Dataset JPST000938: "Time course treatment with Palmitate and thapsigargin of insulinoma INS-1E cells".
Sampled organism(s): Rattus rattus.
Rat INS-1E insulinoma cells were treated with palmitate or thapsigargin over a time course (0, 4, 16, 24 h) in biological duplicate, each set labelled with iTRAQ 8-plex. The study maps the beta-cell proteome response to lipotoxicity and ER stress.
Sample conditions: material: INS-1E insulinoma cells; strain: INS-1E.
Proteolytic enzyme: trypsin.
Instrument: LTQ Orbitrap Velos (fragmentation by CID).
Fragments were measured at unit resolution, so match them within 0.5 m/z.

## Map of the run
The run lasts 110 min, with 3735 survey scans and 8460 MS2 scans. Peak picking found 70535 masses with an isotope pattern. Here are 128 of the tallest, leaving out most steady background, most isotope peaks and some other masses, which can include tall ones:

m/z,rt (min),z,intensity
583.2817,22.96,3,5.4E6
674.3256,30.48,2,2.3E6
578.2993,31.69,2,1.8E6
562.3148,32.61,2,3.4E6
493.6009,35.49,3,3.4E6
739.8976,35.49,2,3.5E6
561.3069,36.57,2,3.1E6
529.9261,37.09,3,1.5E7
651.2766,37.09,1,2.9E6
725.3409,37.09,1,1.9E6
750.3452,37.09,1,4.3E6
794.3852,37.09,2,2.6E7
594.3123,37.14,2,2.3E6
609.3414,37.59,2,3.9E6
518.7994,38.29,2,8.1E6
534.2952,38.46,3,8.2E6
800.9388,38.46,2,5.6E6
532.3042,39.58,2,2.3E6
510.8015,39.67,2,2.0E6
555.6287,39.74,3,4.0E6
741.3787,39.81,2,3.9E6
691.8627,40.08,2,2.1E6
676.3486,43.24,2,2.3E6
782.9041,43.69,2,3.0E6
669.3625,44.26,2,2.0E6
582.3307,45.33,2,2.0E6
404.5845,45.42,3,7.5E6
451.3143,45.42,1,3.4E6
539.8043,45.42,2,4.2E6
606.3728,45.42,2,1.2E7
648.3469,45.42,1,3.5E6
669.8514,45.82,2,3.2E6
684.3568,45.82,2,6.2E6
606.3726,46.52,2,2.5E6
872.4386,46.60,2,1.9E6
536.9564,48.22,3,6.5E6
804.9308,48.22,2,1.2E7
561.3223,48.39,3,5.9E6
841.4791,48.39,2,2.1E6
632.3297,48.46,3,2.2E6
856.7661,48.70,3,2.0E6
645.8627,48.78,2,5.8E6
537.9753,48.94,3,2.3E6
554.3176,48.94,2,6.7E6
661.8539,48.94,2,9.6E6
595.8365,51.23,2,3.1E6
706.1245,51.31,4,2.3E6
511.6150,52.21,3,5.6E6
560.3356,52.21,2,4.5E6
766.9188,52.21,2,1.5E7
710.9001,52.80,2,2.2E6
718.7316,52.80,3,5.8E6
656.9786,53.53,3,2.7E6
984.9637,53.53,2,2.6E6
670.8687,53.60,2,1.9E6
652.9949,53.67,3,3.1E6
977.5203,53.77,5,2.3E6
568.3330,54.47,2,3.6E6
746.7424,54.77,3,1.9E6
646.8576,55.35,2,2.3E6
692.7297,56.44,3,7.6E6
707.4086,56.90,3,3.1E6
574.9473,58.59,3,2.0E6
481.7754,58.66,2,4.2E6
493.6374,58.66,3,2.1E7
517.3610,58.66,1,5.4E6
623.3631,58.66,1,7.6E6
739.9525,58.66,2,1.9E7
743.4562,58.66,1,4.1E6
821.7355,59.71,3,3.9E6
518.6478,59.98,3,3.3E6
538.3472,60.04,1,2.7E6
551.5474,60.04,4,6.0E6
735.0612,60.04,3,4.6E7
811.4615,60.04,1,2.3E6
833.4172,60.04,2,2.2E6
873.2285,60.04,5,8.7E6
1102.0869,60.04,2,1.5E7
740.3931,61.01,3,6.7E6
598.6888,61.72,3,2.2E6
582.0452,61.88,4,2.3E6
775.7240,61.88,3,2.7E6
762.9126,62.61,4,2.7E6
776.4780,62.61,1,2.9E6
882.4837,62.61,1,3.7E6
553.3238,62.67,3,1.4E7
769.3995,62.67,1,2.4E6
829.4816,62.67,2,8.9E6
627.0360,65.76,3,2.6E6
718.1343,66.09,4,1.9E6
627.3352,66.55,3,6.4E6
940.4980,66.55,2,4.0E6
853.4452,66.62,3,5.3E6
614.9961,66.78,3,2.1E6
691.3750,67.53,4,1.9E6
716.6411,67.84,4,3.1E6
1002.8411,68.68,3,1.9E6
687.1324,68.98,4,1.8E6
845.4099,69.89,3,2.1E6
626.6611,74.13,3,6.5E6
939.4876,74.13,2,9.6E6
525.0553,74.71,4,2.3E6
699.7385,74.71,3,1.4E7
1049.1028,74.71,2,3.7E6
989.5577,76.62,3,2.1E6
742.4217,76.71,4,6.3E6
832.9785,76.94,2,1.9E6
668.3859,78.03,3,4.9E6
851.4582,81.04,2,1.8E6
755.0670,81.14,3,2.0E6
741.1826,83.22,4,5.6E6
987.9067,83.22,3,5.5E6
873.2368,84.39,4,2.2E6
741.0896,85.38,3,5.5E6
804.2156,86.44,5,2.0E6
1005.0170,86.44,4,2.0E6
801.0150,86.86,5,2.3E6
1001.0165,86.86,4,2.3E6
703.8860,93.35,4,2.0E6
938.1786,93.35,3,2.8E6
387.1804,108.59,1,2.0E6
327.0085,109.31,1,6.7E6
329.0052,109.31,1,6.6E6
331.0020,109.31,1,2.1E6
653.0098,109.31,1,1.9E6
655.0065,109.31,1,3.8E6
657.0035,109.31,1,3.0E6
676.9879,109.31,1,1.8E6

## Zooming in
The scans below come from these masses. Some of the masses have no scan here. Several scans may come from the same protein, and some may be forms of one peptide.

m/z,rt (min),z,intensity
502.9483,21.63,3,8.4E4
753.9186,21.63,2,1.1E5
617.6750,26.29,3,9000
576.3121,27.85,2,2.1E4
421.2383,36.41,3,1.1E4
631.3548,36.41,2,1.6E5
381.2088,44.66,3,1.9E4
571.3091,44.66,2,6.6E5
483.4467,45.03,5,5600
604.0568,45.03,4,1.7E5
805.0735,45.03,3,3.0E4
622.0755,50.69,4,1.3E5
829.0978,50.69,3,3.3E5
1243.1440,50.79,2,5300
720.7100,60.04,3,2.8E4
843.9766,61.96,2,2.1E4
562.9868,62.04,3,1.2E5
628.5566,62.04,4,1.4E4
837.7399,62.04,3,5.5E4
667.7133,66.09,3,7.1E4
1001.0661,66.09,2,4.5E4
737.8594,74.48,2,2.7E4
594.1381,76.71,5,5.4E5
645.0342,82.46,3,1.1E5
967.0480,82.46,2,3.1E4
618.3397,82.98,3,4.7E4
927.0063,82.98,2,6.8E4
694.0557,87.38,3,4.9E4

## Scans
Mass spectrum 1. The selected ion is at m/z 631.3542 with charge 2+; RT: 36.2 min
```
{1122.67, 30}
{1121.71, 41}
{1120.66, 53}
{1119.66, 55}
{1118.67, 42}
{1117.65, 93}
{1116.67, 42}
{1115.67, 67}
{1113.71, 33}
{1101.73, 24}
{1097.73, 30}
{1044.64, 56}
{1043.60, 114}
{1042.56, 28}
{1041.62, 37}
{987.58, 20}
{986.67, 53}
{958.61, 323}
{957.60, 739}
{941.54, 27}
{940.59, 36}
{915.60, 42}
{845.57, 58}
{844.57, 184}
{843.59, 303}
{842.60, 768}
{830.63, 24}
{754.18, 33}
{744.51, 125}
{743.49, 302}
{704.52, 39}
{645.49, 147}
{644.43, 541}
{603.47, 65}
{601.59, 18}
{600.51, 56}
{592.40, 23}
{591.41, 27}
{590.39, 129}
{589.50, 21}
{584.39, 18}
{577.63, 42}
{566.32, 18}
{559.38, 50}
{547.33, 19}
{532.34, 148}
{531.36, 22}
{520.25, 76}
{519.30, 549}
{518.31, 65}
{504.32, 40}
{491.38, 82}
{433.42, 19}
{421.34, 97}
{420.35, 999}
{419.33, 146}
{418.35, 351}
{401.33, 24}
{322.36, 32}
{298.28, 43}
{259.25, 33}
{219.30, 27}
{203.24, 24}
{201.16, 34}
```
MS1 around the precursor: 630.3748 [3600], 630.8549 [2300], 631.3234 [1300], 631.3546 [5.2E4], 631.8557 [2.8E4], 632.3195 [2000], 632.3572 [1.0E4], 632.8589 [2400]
Annotation: 259.25 -> y2-NH3, 401.33 -> y4-NH3, 418.35 -> y4, 420.35 -> b1, 421.34 -> b1 iso1, 491.38 -> a2, 519.30 -> b2, 520.25 -> b2 iso1, 547.33 -> y5, 590.39 -> a3, 600.51 -> b3-H2O, 601.59 -> b3-H2O iso1, 644.43 -> y6, 645.49 -> y6 iso1, 743.49 -> y7, 744.51 -> y7 iso1, 842.60 -> y8, 843.59 -> y8 iso1, 844.57 -> b5, 845.57 -> b5 iso1, 915.60 -> b6, 986.67 -> b7, 987.58 -> b7 iso1
Top candidate: (itraq8)-DVVPEAATR (confidence 99%)
Protein: Dolichyl-phosphate-mannose--protein mannosyltransferase (Pomt2, A0A9K3Y6U6, Rattus norvegicus)

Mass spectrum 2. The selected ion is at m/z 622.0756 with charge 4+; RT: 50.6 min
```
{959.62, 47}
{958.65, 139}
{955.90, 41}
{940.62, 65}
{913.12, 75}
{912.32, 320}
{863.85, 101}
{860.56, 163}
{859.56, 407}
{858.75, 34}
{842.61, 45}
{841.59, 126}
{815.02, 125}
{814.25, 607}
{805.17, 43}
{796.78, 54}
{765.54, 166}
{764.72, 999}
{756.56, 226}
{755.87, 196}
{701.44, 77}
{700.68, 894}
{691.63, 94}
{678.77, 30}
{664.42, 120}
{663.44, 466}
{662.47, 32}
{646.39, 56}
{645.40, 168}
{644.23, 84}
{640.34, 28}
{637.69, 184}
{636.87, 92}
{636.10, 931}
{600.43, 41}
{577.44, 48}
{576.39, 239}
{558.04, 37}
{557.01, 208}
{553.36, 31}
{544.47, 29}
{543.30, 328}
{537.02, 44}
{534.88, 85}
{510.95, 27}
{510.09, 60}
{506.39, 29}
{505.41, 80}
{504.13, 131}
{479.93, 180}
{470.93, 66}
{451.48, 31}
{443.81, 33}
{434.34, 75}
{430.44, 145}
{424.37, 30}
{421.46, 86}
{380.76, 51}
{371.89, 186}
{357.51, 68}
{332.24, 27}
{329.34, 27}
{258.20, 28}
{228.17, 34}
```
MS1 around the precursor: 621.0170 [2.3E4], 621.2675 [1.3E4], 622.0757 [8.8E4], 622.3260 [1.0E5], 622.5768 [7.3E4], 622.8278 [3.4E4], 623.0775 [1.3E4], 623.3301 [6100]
Annotation: 430.44 -> b6^2+, 434.34 -> b1, 479.93 -> b7^2+, 505.41 -> b2, 506.39 -> b2 iso1, 543.30 -> y14^3+, 557.01 -> y9^2+, 576.39 -> b3, 577.44 -> b3 iso1, 600.43 -> y10^2+, 636.10 -> y11^2+, 637.69 -> y17^3+, 644.23 -> b10^2+, 645.40 -> b4-H2O, 646.39 -> b4-H2O iso1, 663.44 -> b4, 664.42 -> b4 iso1, 691.63 -> y12-H2O^2+, 700.68 -> y12^2+, 764.72 -> y13^2+, 814.25 -> y14^2+, 841.59 -> b6-H2O, 842.61 -> b6-H2O iso1, 859.56 -> b6, 860.56 -> b6 iso1, 863.85 -> y15^2+, 912.32 -> y16^2+, 958.65 -> b7, 959.62 -> b7 iso1
Top candidate: (itraq8)-EAASPVVQEASPELSPEERR (confidence 99%)
Protein: Cholesin (Chlsn, Q5I0E3, Rattus norvegicus)

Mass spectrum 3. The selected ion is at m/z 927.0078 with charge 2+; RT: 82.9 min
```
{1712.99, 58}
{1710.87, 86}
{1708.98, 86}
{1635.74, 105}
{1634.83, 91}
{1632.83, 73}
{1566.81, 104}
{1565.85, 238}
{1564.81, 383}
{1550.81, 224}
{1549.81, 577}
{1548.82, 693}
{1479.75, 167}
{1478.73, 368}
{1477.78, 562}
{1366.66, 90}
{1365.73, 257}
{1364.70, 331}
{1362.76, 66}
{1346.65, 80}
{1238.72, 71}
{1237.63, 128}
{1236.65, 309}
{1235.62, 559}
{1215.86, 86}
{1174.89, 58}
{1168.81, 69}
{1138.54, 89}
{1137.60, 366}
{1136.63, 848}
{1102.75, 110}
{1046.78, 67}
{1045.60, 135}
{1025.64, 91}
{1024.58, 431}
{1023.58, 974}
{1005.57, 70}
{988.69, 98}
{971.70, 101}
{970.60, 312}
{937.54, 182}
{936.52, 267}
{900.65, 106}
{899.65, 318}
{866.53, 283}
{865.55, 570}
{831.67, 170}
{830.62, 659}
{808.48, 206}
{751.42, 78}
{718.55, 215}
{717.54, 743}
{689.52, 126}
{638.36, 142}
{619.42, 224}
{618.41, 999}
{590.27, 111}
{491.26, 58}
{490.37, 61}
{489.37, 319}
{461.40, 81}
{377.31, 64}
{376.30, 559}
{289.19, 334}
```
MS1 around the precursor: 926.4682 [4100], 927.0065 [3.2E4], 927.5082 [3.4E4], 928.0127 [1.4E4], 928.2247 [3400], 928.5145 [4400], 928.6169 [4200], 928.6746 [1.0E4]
Annotation: 289.19 -> y3, 376.30 -> b1, 377.31 -> b1 iso1, 461.40 -> a2, 489.37 -> b2, 490.37 -> b2 iso1, 491.26 -> y5, 618.41 -> b3, 619.42 -> b3 iso1, 638.36 -> y6, 689.52 -> a4, 717.54 -> b4, 718.55 -> b4 iso1, 751.42 -> y7, 808.48 -> y8, 830.62 -> b5, 831.67 -> b5 iso1, 865.55 -> y9, 866.53 -> y9 iso1, 899.65 -> b6-H2O, 900.65 -> b6-H2O iso1, 936.52 -> y10, 937.54 -> y10 iso1, 970.60 -> b7-H2O, 971.70 -> b7-H2O iso1, 988.69 -> b7, 1005.57 -> y11-H2O, 1023.58 -> y11, 1024.58 -> y11 iso1, 1045.60 -> b8, 1046.78 -> b8 iso1, 1102.75 -> b9, 1136.63 -> y12, 1137.60 -> y12 iso1, 1215.86 -> b10, 1235.62 -> y13, 1236.65 -> y13 iso1, 1346.65 -> y14-H2O, 1362.76 -> b11, 1364.70 -> y14, 1365.73 -> y14 iso1, 1477.78 -> y15, 1478.73 -> y15 iso1, 1564.81 -> b13, 1565.85 -> b13 iso1
Top candidate: (itraq8)-ALEVLSAGGLFSDGGR (confidence 99%)
Protein: Fatty-acid amide hydrolase 1 (Faah, P97612, Rattus norvegicus)

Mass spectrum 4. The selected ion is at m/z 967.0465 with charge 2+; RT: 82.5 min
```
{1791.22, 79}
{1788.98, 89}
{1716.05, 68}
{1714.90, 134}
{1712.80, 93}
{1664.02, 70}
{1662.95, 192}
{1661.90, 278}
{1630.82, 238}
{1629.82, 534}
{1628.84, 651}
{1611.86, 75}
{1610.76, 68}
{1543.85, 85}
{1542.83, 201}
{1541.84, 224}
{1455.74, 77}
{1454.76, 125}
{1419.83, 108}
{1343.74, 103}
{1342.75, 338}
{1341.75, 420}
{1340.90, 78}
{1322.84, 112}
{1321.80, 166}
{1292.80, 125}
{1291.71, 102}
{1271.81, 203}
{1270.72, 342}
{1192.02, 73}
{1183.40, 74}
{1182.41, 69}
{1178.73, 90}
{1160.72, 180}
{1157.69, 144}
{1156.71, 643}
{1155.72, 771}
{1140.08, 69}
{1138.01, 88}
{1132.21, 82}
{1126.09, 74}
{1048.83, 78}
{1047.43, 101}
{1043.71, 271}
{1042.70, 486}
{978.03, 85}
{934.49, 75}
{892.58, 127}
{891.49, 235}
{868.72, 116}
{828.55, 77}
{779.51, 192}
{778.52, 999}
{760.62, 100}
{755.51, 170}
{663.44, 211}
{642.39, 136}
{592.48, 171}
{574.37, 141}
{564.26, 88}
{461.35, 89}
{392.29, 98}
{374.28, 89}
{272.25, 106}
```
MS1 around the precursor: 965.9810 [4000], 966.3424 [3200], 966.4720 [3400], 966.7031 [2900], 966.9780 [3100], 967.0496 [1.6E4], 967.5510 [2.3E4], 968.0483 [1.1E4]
Annotation: 272.25 -> y2, 392.29 -> b1, 461.35 -> b2-H2O, 564.26 -> a3, 574.37 -> b3-H2O, 592.48 -> b3, 642.39 -> y5, 663.44 -> b4, 755.51 -> y6, 778.52 -> b5, 779.51 -> b5 iso1, 868.72 -> y7, 891.49 -> b6, 892.58 -> b6 iso1, 1042.70 -> y9, 1043.71 -> y9 iso1, 1155.72 -> y10, 1156.71 -> y10 iso1, 1160.72 -> b9-H2O, 1178.73 -> b9, 1270.72 -> y11, 1271.81 -> y11 iso1, 1291.71 -> b10, 1341.75 -> y12, 1342.75 -> y12 iso1, 1419.83 -> b11, 1454.76 -> y13, 1455.74 -> y13 iso1, 1541.84 -> y14, 1542.83 -> y14 iso1, 1661.90 -> b13, 1662.95 -> b13 iso1
Top candidate: (itraq8)-SSLADISSLLQIEPR (confidence 99%)
Protein: Mitochondrial import receptor subunit TOM34 (Tomm34, Q3KRD5, Rattus norvegicus)

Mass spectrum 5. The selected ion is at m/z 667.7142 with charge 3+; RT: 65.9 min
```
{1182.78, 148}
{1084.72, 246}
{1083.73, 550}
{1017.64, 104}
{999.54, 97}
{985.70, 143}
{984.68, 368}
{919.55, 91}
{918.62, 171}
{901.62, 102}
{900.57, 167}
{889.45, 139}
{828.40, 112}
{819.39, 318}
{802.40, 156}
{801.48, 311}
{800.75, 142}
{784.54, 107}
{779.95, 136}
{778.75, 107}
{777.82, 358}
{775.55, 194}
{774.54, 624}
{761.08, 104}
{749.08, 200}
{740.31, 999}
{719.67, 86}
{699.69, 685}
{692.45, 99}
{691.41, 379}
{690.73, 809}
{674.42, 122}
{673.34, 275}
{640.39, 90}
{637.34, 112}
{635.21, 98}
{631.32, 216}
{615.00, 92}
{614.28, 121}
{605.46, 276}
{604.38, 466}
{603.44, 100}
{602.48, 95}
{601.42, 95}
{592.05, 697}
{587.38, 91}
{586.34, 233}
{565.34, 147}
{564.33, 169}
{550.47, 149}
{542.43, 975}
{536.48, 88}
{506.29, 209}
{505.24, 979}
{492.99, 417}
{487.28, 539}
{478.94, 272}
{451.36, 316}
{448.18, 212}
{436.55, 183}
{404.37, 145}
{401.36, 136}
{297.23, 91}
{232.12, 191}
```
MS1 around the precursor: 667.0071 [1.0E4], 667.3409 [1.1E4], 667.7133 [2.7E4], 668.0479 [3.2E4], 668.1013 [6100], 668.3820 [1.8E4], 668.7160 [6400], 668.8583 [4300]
Annotation: 232.12 -> y2, 404.37 -> b1, 448.18 -> y4, 487.28 -> y5-H2O, 492.99 -> b6^2+, 505.24 -> y5, 506.29 -> y5 iso1, 542.43 -> b7^2+, 586.34 -> y6-H2O, 592.05 -> b8^2+, 604.38 -> y6, 614.28 -> y12^2+, 673.34 -> y7-H2O, 690.73 -> b10-H2O^2+, 691.41 -> y7, 692.45 -> y7 iso1, 699.69 -> b10^2+, 749.08 -> b11^2+, 774.54 -> b4, 775.55 -> b4 iso1, 777.82 -> b12^2+, 819.39 -> y8, 828.40 -> b13^2+, 918.62 -> y9, 919.55 -> y9 iso1, 984.68 -> b6, 985.70 -> b6 iso1, 999.54 -> y10-H2O, 1017.64 -> y10, 1083.73 -> b7, 1084.72 -> b7 iso1, 1182.78 -> b8
Top candidate: (itraq8)-VLEQPIVVQSVGTDGR (confidence 99%)
Protein: Large ribosomal subunit protein mL37 (Mrpl37, Q6AXT0, Rattus norvegicus)

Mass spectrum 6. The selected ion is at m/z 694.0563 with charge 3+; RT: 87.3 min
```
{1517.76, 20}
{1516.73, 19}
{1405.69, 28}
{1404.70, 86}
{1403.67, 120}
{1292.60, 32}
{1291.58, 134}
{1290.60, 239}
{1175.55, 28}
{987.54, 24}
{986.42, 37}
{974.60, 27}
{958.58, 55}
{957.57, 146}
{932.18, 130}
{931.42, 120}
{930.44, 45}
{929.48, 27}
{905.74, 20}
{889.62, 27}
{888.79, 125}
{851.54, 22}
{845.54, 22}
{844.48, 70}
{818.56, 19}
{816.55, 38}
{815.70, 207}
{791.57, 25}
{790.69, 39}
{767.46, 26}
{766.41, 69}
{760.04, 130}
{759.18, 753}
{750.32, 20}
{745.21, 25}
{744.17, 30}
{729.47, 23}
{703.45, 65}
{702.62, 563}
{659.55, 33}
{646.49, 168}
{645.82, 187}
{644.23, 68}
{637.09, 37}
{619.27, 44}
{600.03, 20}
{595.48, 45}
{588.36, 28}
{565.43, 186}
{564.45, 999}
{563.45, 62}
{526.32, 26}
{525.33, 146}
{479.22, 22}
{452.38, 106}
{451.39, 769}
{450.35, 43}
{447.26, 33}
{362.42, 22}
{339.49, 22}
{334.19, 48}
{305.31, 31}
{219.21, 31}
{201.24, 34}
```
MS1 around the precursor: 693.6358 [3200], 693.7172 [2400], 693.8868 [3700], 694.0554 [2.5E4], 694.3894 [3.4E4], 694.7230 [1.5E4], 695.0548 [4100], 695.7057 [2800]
Annotation: 334.19 -> a1, 362.42 -> b1, 451.39 -> y1, 452.38 -> y1 iso1, 479.22 -> b6^2+, 525.33 -> b2, 526.32 -> b2 iso1, 564.45 -> y2, 565.43 -> y2 iso1, 588.36 -> b7^2+, 645.82 -> b8^2+, 659.55 -> y3-H2O, 702.62 -> b9^2+, 729.47 -> b4, 759.18 -> b10^2+, 790.69 -> y4, 791.57 -> y4 iso1, 815.70 -> b11^2+, 844.48 -> b5, 845.54 -> b5 iso1, 905.74 -> y5, 957.57 -> b6, 958.58 -> b6 iso1, 1175.55 -> b7, 1290.60 -> b8, 1291.58 -> b8 iso1, 1403.67 -> b9, 1404.70 -> b9 iso1, 1516.73 -> b10, 1517.76 -> b10 iso1
Top candidate: (itraq8)-GYFGDIW(diox)DIILK(itraq8) (confidence 90%)
Protein: Fatty-acid amide hydrolase 1 (Faah, P97612, Rattus norvegicus)

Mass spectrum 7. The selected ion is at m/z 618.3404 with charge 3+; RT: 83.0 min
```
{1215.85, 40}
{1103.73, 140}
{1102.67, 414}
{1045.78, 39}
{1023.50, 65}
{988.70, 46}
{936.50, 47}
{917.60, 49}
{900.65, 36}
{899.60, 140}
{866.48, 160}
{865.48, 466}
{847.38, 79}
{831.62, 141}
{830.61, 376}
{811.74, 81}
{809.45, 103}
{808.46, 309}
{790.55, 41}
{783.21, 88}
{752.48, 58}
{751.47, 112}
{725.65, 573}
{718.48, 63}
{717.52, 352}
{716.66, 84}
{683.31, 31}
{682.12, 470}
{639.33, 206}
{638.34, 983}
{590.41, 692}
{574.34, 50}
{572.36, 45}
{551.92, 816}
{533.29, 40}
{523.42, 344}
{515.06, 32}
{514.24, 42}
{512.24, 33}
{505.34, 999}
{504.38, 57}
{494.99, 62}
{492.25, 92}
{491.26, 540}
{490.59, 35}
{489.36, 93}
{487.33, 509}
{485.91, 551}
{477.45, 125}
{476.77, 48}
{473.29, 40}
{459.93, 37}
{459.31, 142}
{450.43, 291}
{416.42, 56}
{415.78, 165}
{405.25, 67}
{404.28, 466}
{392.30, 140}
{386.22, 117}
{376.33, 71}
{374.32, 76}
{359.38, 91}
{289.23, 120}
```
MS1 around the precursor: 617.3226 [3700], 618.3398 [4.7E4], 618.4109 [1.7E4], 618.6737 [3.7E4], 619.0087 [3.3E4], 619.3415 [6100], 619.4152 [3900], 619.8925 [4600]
Same neutral mass as scan 3, in a different charge state and at about the same time. Shared peaks include that scan's y3, y5, y6, y7, y8, y9, y10 and y11.
Annotation: 289.23 -> y3, 359.38 -> b4^2+, 376.33 -> b1, 386.22 -> y4-H2O, 404.28 -> y4, 405.25 -> y4 iso1, 415.78 -> b5^2+, 459.31 -> b6^2+, 473.29 -> y5-H2O, 489.36 -> b2, 491.26 -> y5, 492.25 -> y5 iso1, 512.24 -> y11^2+, 523.42 -> b8^2+, 551.92 -> b9^2+, 590.41 -> a3, 638.34 -> y6, 639.33 -> y6 iso1, 682.12 -> b11^2+, 716.66 -> b12-H2O^2+, 717.52 -> b4, 718.48 -> b4 iso1, 725.65 -> b12^2+, 751.47 -> y7, 752.48 -> y7 iso1, 783.21 -> b13^2+, 808.46 -> y8, 809.45 -> y8 iso1, 811.74 -> b14^2+, 830.61 -> b5, 831.62 -> b5 iso1, 865.48 -> y9, 866.48 -> y9 iso1, 899.60 -> b6-H2O, 900.65 -> b6-H2O iso1, 917.60 -> b6, 936.50 -> y10, 988.70 -> b7, 1023.50 -> y11, 1045.78 -> b8, 1102.67 -> b9, 1103.73 -> b9 iso1, 1215.85 -> b10
Top candidate: (itraq8)-ALEVLSAGGLFSDGGR (confidence 99%)
Protein: Fatty-acid amide hydrolase 1 (Faah, P97612, Rattus norvegicus)

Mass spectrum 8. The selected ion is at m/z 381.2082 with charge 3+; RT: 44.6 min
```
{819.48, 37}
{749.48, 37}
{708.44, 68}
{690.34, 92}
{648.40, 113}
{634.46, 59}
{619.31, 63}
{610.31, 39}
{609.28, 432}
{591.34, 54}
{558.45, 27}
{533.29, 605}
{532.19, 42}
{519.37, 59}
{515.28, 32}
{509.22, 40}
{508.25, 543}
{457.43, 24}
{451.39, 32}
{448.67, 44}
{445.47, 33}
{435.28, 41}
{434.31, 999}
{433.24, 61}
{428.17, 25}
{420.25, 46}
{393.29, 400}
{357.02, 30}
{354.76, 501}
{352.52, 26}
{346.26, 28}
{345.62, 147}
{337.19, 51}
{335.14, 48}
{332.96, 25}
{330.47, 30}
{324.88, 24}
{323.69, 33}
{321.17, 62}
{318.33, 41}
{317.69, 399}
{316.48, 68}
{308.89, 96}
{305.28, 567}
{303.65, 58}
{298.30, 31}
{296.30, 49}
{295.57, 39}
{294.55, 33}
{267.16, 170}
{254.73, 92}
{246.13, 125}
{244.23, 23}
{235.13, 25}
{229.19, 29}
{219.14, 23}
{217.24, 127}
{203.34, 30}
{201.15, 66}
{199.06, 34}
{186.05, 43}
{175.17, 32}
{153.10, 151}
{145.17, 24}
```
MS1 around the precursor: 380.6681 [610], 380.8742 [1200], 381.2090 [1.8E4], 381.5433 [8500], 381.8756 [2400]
Annotation: 175.17 -> y1, 229.19 -> y2-NH3, 246.13 -> y2, 254.73 -> y4^2+, 267.16 -> b2^2+, 305.28 -> y5^2+, 317.69 -> b3^2+, 345.62 -> y6-H2O^2+, 354.76 -> y6^2+, 393.29 -> y3, 434.31 -> b1, 435.28 -> b1 iso1, 508.25 -> y4, 509.22 -> y4 iso1, 533.29 -> b2, 609.28 -> y5, 610.31 -> y5 iso1, 634.46 -> b3, 690.34 -> y6-H2O, 708.44 -> y6, 749.48 -> b4
Top candidate: (itraq8)-EVTDFAR (confidence 90%)
Protein: Large ribosomal subunit protein mL43 (Mrpl43, D3ZXF8, Rattus norvegicus)

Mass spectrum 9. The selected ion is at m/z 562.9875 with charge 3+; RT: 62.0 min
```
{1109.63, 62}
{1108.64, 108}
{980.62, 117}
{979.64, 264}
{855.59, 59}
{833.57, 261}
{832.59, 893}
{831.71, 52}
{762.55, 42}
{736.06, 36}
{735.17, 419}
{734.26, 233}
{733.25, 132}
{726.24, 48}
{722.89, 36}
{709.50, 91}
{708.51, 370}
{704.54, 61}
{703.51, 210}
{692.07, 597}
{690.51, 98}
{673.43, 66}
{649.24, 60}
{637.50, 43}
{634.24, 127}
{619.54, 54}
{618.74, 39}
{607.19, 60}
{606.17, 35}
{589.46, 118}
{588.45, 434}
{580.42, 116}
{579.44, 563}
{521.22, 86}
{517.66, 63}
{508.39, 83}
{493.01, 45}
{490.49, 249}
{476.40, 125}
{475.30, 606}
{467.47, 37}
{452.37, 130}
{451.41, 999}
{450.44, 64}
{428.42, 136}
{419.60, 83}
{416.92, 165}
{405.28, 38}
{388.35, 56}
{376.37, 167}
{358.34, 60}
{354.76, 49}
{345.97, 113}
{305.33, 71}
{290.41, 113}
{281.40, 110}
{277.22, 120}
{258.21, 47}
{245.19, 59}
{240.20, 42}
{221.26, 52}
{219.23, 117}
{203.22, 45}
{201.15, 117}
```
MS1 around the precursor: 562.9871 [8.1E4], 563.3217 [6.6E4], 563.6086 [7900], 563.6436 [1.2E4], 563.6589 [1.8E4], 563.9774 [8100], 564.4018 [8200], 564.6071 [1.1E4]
Annotation: 290.41 -> y2^2+, 354.76 -> y3^2+, 376.37 -> b1, 416.92 -> b5^2+, 428.42 -> y4^2+, 451.41 -> y1, 452.37 -> y1 iso1, 475.30 -> b2, 476.40 -> b2 iso1, 490.49 -> b6^2+, 493.01 -> y5^2+, 579.44 -> y2, 580.42 -> y2 iso1, 588.45 -> b3, 589.46 -> b3 iso1, 607.19 -> y7^2+, 690.51 -> y3-H2O, 703.51 -> b4, 704.54 -> b4 iso1, 708.51 -> y3, 709.50 -> y3 iso1, 832.59 -> b5, 833.57 -> b5 iso1, 855.59 -> y4, 979.64 -> b6, 980.62 -> b6 iso1, 1108.64 -> b7, 1109.63 -> b7 iso1
Top candidate: (itraq8)-AVIDEFEQK(itraq8) (confidence 99%)
Protein: Condensin complex subunit 1 (Ncapd2, A6ILS7, Rattus norvegicus)

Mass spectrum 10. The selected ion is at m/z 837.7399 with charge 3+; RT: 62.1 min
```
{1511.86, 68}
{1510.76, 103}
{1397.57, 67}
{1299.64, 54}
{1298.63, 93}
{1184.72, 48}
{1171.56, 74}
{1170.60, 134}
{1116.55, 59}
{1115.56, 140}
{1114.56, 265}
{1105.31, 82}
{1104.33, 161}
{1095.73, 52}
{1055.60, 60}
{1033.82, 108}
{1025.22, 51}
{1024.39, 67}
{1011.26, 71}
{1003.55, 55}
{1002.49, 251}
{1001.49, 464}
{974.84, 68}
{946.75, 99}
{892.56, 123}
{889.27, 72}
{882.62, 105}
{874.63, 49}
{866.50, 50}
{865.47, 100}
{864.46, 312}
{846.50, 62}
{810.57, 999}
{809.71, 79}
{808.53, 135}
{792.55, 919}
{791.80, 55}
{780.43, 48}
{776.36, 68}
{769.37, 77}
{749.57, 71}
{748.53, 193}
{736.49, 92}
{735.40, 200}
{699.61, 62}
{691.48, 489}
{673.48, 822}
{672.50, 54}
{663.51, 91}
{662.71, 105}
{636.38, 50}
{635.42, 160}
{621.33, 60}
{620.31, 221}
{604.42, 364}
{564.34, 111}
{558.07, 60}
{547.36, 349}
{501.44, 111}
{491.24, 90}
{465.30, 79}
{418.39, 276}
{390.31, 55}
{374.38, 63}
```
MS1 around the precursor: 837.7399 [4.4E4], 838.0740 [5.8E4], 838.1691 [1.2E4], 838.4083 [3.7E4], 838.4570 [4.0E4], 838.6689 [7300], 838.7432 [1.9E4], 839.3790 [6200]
Annotation: 390.31 -> y3, 418.39 -> b5^2+, 465.30 -> b1, 491.24 -> y4, 501.44 -> y8^2+, 558.07 -> y9^2+, 564.34 -> b2, 620.31 -> y5, 621.33 -> y5 iso1, 635.42 -> b3, 636.38 -> b3 iso1, 699.61 -> b10^2+, 735.40 -> y6, 736.49 -> y6 iso1, 748.53 -> b4, 749.57 -> b4 iso1, 810.57 -> y13^2+, 846.50 -> y7-H2O, 864.46 -> y7, 865.47 -> y7 iso1, 874.63 -> b6-H2O, 882.62 -> y15^2+, 889.27 -> b13^2+, 892.56 -> b6, 946.75 -> b14^2+, 1001.49 -> y8, 1002.49 -> y8 iso1, 1011.26 -> b15^2+, 1055.60 -> b7, 1114.56 -> y9, 1115.56 -> y9 iso1, 1170.60 -> b8, 1171.56 -> b8 iso1, 1298.63 -> b9, 1299.64 -> b9 iso1, 1510.76 -> b11, 1511.86 -> b11 iso1
Top candidate: (itraq8)-C(cam)VALSGYDQVLHEDETTNR (confidence 99%)
Protein: Guanine nucleotide-binding protein G(o) subunit alpha (Gnao1, P59215, Rattus norvegicus)

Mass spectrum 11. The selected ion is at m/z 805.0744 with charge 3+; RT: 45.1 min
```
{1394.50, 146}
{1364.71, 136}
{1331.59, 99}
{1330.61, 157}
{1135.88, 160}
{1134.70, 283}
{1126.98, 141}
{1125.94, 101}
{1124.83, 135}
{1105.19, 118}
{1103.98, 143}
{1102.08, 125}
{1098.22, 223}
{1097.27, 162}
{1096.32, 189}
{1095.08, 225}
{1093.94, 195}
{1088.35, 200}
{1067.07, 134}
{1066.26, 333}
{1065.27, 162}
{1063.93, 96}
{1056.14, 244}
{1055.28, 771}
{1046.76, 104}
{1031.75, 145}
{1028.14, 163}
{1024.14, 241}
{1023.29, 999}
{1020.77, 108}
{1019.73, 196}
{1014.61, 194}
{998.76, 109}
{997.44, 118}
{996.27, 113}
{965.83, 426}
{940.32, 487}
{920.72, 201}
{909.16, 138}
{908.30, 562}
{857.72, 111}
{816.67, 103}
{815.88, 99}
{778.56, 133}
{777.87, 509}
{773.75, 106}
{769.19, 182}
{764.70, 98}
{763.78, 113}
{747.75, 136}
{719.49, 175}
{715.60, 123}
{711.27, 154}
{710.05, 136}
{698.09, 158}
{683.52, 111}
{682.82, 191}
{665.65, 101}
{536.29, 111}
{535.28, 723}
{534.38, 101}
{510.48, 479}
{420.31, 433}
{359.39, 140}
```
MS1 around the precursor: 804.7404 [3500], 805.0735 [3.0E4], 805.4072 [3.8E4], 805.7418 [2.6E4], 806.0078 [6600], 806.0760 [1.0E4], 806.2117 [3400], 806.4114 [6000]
Annotation: 359.39 -> y3, 420.31 -> b1, 510.48 -> y6^2+, 535.28 -> b2, 536.29 -> b2 iso1, 665.65 -> y14^3+, 682.82 -> y9^2+, 698.09 -> b9^2+, 747.75 -> y10^2+ or b10^2+, 815.88 -> y11^2+, 920.72 -> y5, 940.32 -> y13^2+, 997.44 -> y14^2+, 1019.73 -> y6, 1020.77 -> y6 iso1, 1028.14 -> b12^2+, 1134.70 -> y7, 1135.88 -> y7 iso1, 1364.71 -> y9
Top candidate: (itraq8)-DDTM(ox)HETEDVK(itraq8)EAIR (confidence 99%)
Protein: Cytochrome b-c1 complex subunit 7 (Uqcrb, K3W4V0, Rattus norvegicus)

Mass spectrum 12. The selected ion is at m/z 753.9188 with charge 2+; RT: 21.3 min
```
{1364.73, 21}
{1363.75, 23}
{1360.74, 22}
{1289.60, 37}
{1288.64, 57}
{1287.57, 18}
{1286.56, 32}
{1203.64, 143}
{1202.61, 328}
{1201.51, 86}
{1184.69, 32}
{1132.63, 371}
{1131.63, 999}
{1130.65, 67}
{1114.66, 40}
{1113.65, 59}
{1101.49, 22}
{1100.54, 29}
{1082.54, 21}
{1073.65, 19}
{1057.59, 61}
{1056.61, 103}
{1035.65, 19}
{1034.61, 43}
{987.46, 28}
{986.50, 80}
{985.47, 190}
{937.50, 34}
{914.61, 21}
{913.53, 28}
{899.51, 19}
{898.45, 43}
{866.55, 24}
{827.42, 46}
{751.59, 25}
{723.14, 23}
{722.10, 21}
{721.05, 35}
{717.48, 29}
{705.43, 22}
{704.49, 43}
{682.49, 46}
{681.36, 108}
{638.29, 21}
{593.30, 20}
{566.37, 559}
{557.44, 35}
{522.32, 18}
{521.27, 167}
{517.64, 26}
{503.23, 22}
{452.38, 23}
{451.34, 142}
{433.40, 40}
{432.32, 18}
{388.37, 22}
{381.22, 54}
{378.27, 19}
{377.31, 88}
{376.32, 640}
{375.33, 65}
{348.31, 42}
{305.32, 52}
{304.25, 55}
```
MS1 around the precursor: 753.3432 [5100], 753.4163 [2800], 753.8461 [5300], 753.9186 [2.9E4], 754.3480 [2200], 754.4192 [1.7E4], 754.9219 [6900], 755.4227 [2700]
Annotation: 348.31 -> a1, 376.32 -> b1, 377.31 -> b1 iso1, 433.40 -> y1-H2O, 451.34 -> y1, 452.38 -> y1 iso1, 566.37 -> y2, 751.59 -> y4, 866.55 -> y5, 913.53 -> a7, 937.50 -> y6, 1034.61 -> y7, 1035.65 -> y7 iso1, 1056.61 -> b8, 1057.59 -> b8 iso1, 1113.65 -> y8-H2O, 1131.63 -> y8, 1132.63 -> y8 iso1
Top candidate: (itraq8)-APPADGQDK(itraq8) (confidence 99%)
Protein: Translin-associated protein X (Tsnax, Q9JHB5, Rattus norvegicus)

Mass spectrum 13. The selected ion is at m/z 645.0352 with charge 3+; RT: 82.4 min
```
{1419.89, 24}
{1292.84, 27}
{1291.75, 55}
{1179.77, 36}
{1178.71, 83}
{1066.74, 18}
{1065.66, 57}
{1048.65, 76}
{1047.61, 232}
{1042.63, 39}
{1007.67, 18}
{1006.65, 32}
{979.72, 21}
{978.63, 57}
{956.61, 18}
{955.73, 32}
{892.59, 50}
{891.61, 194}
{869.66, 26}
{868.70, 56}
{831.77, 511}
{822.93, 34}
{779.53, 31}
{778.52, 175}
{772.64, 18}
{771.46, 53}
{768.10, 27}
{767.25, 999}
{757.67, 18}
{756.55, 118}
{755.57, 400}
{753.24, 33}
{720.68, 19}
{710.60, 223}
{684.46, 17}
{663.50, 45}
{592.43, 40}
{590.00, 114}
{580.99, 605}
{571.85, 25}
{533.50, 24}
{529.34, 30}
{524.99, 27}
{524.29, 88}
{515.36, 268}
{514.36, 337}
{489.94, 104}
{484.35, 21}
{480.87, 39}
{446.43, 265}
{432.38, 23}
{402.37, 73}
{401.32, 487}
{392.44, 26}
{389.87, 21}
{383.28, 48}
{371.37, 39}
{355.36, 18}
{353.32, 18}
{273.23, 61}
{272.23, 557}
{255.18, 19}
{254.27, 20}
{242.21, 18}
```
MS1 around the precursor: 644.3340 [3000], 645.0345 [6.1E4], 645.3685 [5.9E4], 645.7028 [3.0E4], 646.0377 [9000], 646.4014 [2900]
Same neutral mass as scan 4, at another charge and at about the same time. Shared peaks include scan 4's b6, b9, b10, b11, y2, y6, y7 and y9.
Annotation: 254.27 -> y2-H2O, 272.23 -> y2, 383.28 -> y3-H2O, 392.44 -> b1, 401.32 -> y3, 402.37 -> y3 iso1, 446.43 -> b6^2+, 480.87 -> b7-H2O^2+, 489.94 -> b7^2+, 514.36 -> y4, 524.29 -> b8-H2O^2+, 533.50 -> b8^2+, 580.99 -> b9-H2O^2+, 590.00 -> b9^2+, 592.43 -> b3, 663.50 -> b4, 710.60 -> b11^2+, 755.57 -> y6, 756.55 -> y6 iso1, 767.25 -> b12^2+, 771.46 -> y14^2+, 778.52 -> b5, 779.53 -> b5 iso1, 831.77 -> b13^2+, 868.70 -> y7, 869.66 -> y7 iso1, 891.61 -> b6, 892.59 -> b6 iso1, 955.73 -> y8, 956.61 -> y8 iso1, 978.63 -> b7, 979.72 -> b7 iso1, 1042.63 -> y9, 1047.61 -> b8-H2O, 1048.65 -> b8-H2O iso1, 1065.66 -> b8, 1066.74 -> b8 iso1, 1178.71 -> b9, 1179.77 -> b9 iso1, 1291.75 -> b10, 1292.84 -> b10 iso1, 1419.89 -> b11
Top candidate: (itraq8)-SSLADISSLLQIEPR (confidence 99%)
Protein: Mitochondrial import receptor subunit TOM34 (Tomm34, Q3KRD5, Rattus norvegicus)

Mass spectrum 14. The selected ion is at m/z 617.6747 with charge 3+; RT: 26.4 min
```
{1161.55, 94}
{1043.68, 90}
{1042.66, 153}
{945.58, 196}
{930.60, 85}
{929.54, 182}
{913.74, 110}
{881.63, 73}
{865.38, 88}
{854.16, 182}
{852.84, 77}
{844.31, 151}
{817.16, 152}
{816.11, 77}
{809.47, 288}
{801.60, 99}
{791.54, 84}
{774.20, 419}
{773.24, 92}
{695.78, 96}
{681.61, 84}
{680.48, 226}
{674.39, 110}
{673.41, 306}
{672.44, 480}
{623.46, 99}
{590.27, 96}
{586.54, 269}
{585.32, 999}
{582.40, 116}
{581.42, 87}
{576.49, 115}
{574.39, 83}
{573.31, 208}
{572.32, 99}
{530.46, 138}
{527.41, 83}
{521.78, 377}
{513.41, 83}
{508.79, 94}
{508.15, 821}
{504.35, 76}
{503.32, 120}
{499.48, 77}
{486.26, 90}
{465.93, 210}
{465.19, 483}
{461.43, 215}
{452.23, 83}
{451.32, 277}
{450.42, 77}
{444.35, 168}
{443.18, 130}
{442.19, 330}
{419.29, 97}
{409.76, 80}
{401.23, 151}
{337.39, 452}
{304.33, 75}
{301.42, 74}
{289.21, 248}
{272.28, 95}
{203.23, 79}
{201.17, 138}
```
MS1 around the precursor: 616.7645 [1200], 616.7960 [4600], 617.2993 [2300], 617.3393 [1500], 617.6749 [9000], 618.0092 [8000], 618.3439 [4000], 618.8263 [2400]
Annotation: 337.39 -> b3^2+, 401.23 -> b4^2+, 451.32 -> y1, 452.23 -> y1 iso1, 461.43 -> b1, 465.19 -> b5^2+, 521.78 -> b6^2+, 530.46 -> a2, 623.46 -> y3, 672.44 -> b9^2+, 680.48 -> y4, 681.61 -> y4 iso1, 695.78 -> y10^2+, 801.60 -> b4, 809.47 -> y5, 929.54 -> b5, 930.60 -> b5 iso1, 1042.66 -> b6, 1043.68 -> b6 iso1
Top candidate: (itraq8)-RPDQQLQ(deam)GDGK(itraq8) (confidence 99%)
Protein: SERPINE1 mRNA-binding protein 1 (Serbp1, Q6AXS5, Rattus norvegicus)

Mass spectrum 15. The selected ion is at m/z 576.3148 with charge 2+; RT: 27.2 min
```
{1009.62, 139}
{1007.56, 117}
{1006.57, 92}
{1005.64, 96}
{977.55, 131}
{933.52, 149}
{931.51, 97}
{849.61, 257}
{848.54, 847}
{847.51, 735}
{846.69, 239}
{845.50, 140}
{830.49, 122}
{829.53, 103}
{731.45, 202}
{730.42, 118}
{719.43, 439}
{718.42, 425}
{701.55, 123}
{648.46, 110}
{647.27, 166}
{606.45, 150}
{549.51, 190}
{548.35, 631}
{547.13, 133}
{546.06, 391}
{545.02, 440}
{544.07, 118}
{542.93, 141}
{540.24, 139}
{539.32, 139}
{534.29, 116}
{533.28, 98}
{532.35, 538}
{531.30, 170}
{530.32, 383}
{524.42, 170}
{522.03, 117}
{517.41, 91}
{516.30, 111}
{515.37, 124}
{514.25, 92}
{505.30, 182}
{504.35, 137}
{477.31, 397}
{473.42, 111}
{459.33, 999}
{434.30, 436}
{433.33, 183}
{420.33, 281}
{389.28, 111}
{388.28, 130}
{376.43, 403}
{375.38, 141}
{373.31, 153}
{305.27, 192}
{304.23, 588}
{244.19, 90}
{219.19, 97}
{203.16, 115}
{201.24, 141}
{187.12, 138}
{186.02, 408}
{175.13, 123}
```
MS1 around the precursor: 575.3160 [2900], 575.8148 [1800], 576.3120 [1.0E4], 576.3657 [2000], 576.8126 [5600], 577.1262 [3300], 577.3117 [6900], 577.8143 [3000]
Annotation: 175.13 -> y1, 304.23 -> y2, 433.33 -> y3, 434.30 -> b1, 477.31 -> a2, 505.30 -> b2, 606.45 -> b3, 647.27 -> y5, 701.55 -> b4-H2O, 718.42 -> y6, 719.43 -> b4, 830.49 -> b5-H2O, 848.54 -> b5, 849.61 -> b5 iso1, 977.55 -> b6
Top candidate: (itraq8)-EATIEER (confidence 99%)
Protein: WD repeat-containing protein 43 (Wdr43, G3V920, Rattus norvegicus)

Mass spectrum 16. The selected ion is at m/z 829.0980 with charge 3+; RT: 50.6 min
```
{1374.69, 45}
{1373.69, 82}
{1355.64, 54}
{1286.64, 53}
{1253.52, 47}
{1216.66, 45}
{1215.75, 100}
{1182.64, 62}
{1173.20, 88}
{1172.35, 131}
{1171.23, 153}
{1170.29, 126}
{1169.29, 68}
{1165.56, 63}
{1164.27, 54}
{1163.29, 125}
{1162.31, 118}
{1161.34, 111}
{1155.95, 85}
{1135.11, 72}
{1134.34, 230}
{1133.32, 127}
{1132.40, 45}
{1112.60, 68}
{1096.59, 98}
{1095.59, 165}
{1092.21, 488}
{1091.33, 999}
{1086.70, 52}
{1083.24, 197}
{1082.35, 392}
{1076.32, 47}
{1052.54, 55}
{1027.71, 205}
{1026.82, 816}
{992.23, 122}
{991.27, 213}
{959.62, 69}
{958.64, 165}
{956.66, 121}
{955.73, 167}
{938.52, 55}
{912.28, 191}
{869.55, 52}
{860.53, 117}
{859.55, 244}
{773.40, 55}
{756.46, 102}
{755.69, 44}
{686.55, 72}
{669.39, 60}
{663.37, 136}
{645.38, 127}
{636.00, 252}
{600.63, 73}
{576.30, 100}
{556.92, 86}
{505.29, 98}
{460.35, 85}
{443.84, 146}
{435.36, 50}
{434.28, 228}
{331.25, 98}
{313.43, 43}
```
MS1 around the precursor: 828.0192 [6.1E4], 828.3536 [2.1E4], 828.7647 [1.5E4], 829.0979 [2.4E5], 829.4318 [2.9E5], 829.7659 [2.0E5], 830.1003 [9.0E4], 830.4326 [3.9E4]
The same neutral mass as scan 2, in a different charge state and at about the same time. The peaks in common include that scan's b3, b4, b6, b7, y9^2+, y10^2+, y11^2+ and y16^2+.
Annotation: 331.25 -> y2, 434.28 -> b1, 435.36 -> b1 iso1, 443.84 -> y7^2+, 460.35 -> y3, 505.29 -> b2, 556.92 -> y9^2+, 576.30 -> b3, 600.63 -> y10^2+, 636.00 -> y11^2+, 645.38 -> b4-H2O, 663.37 -> b4, 669.39 -> y5-NH3, 686.55 -> y5, 773.40 -> y6, 859.55 -> b6, 860.53 -> b6 iso1, 869.55 -> y7-NH3, 912.28 -> y16^2+, 955.73 -> y17^2+, 958.64 -> b7, 959.62 -> b7 iso1, 991.27 -> y18^2+, 1026.82 -> y19^2+, 1086.70 -> b8, 1095.59 -> y9-NH3, 1096.59 -> y9-NH3 iso1, 1112.60 -> y9, 1155.95 -> b19^2+, 1182.64 -> y10-NH3, 1215.75 -> b9, 1216.66 -> b9 iso1, 1286.64 -> b10, 1373.69 -> b11, 1374.69 -> b11 iso1
Top candidate: (itraq8)-EAASPVVQEASPELSPEERR (confidence 99%)
Protein: Cholesin (Chlsn, Q5I0E3, Rattus norvegicus)

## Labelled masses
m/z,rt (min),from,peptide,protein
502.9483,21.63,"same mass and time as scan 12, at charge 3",(itraq8)-APPADGQDK(itraq8),Tsnax
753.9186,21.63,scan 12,(itraq8)-APPADGQDK(itraq8),Tsnax
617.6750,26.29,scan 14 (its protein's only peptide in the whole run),(itraq8)-RPDQQLQ(deam)GDGK(itraq8),Serbp1 (rests on one peptide)
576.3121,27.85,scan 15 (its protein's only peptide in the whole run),(itraq8)-EATIEER,Wdr43 (rests on one peptide)
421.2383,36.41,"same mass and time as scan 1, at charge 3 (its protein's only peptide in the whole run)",(itraq8)-DVVPEAATR,Pomt2 (rests on one peptide)
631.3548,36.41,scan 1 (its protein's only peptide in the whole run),(itraq8)-DVVPEAATR,Pomt2 (rests on one peptide)
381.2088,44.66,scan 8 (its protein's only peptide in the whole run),(itraq8)-EVTDFAR,Mrpl43 (rests on one peptide)
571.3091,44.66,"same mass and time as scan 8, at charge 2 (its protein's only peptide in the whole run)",(itraq8)-EVTDFAR,Mrpl43 (rests on one peptide)
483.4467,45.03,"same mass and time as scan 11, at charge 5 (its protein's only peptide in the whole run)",(itraq8)-DDTM(ox)HETEDVK(itraq8)EAIR,Uqcrb (rests on one peptide)
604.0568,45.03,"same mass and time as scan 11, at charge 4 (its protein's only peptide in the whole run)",(itraq8)-DDTM(ox)HETEDVK(itraq8)EAIR,Uqcrb (rests on one peptide)
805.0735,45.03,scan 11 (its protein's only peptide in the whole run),(itraq8)-DDTM(ox)HETEDVK(itraq8)EAIR,Uqcrb (rests on one peptide)
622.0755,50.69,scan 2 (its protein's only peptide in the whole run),(itraq8)-EAASPVVQEASPELSPEERR,Chlsn (rests on one peptide)
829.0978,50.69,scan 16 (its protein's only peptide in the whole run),(itraq8)-EAASPVVQEASPELSPEERR,Chlsn (rests on one peptide)
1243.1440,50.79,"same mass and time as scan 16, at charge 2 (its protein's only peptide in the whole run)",(itraq8)-EAASPVVQEASPELSPEERR,Chlsn (rests on one peptide)
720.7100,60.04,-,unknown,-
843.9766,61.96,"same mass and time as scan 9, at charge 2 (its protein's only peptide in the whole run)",(itraq8)-AVIDEFEQK(itraq8),Ncapd2 (rests on one peptide)
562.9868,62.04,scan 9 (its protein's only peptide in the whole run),(itraq8)-AVIDEFEQK(itraq8),Ncapd2 (rests on one peptide)
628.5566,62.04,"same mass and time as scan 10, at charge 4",(itraq8)-C(cam)VALSGYDQVLHEDETTNR,Gnao1
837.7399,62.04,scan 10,(itraq8)-C(cam)VALSGYDQVLHEDETTNR,Gnao1
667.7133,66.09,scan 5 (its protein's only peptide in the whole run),(itraq8)-VLEQPIVVQSVGTDGR,Mrpl37 (rests on one peptide)
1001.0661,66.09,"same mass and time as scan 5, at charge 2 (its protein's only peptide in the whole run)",(itraq8)-VLEQPIVVQSVGTDGR,Mrpl37 (rests on one peptide)
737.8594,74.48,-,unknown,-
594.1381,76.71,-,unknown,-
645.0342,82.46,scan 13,(itraq8)-SSLADISSLLQIEPR,Tomm34
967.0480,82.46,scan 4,(itraq8)-SSLADISSLLQIEPR,Tomm34
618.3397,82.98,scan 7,(itraq8)-ALEVLSAGGLFSDGGR,Faah
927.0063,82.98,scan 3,(itraq8)-ALEVLSAGGLFSDGGR,Faah
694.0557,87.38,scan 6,(itraq8)-GYFGDIW(diox)DIILK(itraq8),Faah

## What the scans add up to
- Scans 3, 6 and 7: 2 peptides of Fatty-acid amide hydrolase 1 (Faah, P97612, Rattus norvegicus). These scans cover residues 371-386 and 525-536 of its 579 residues.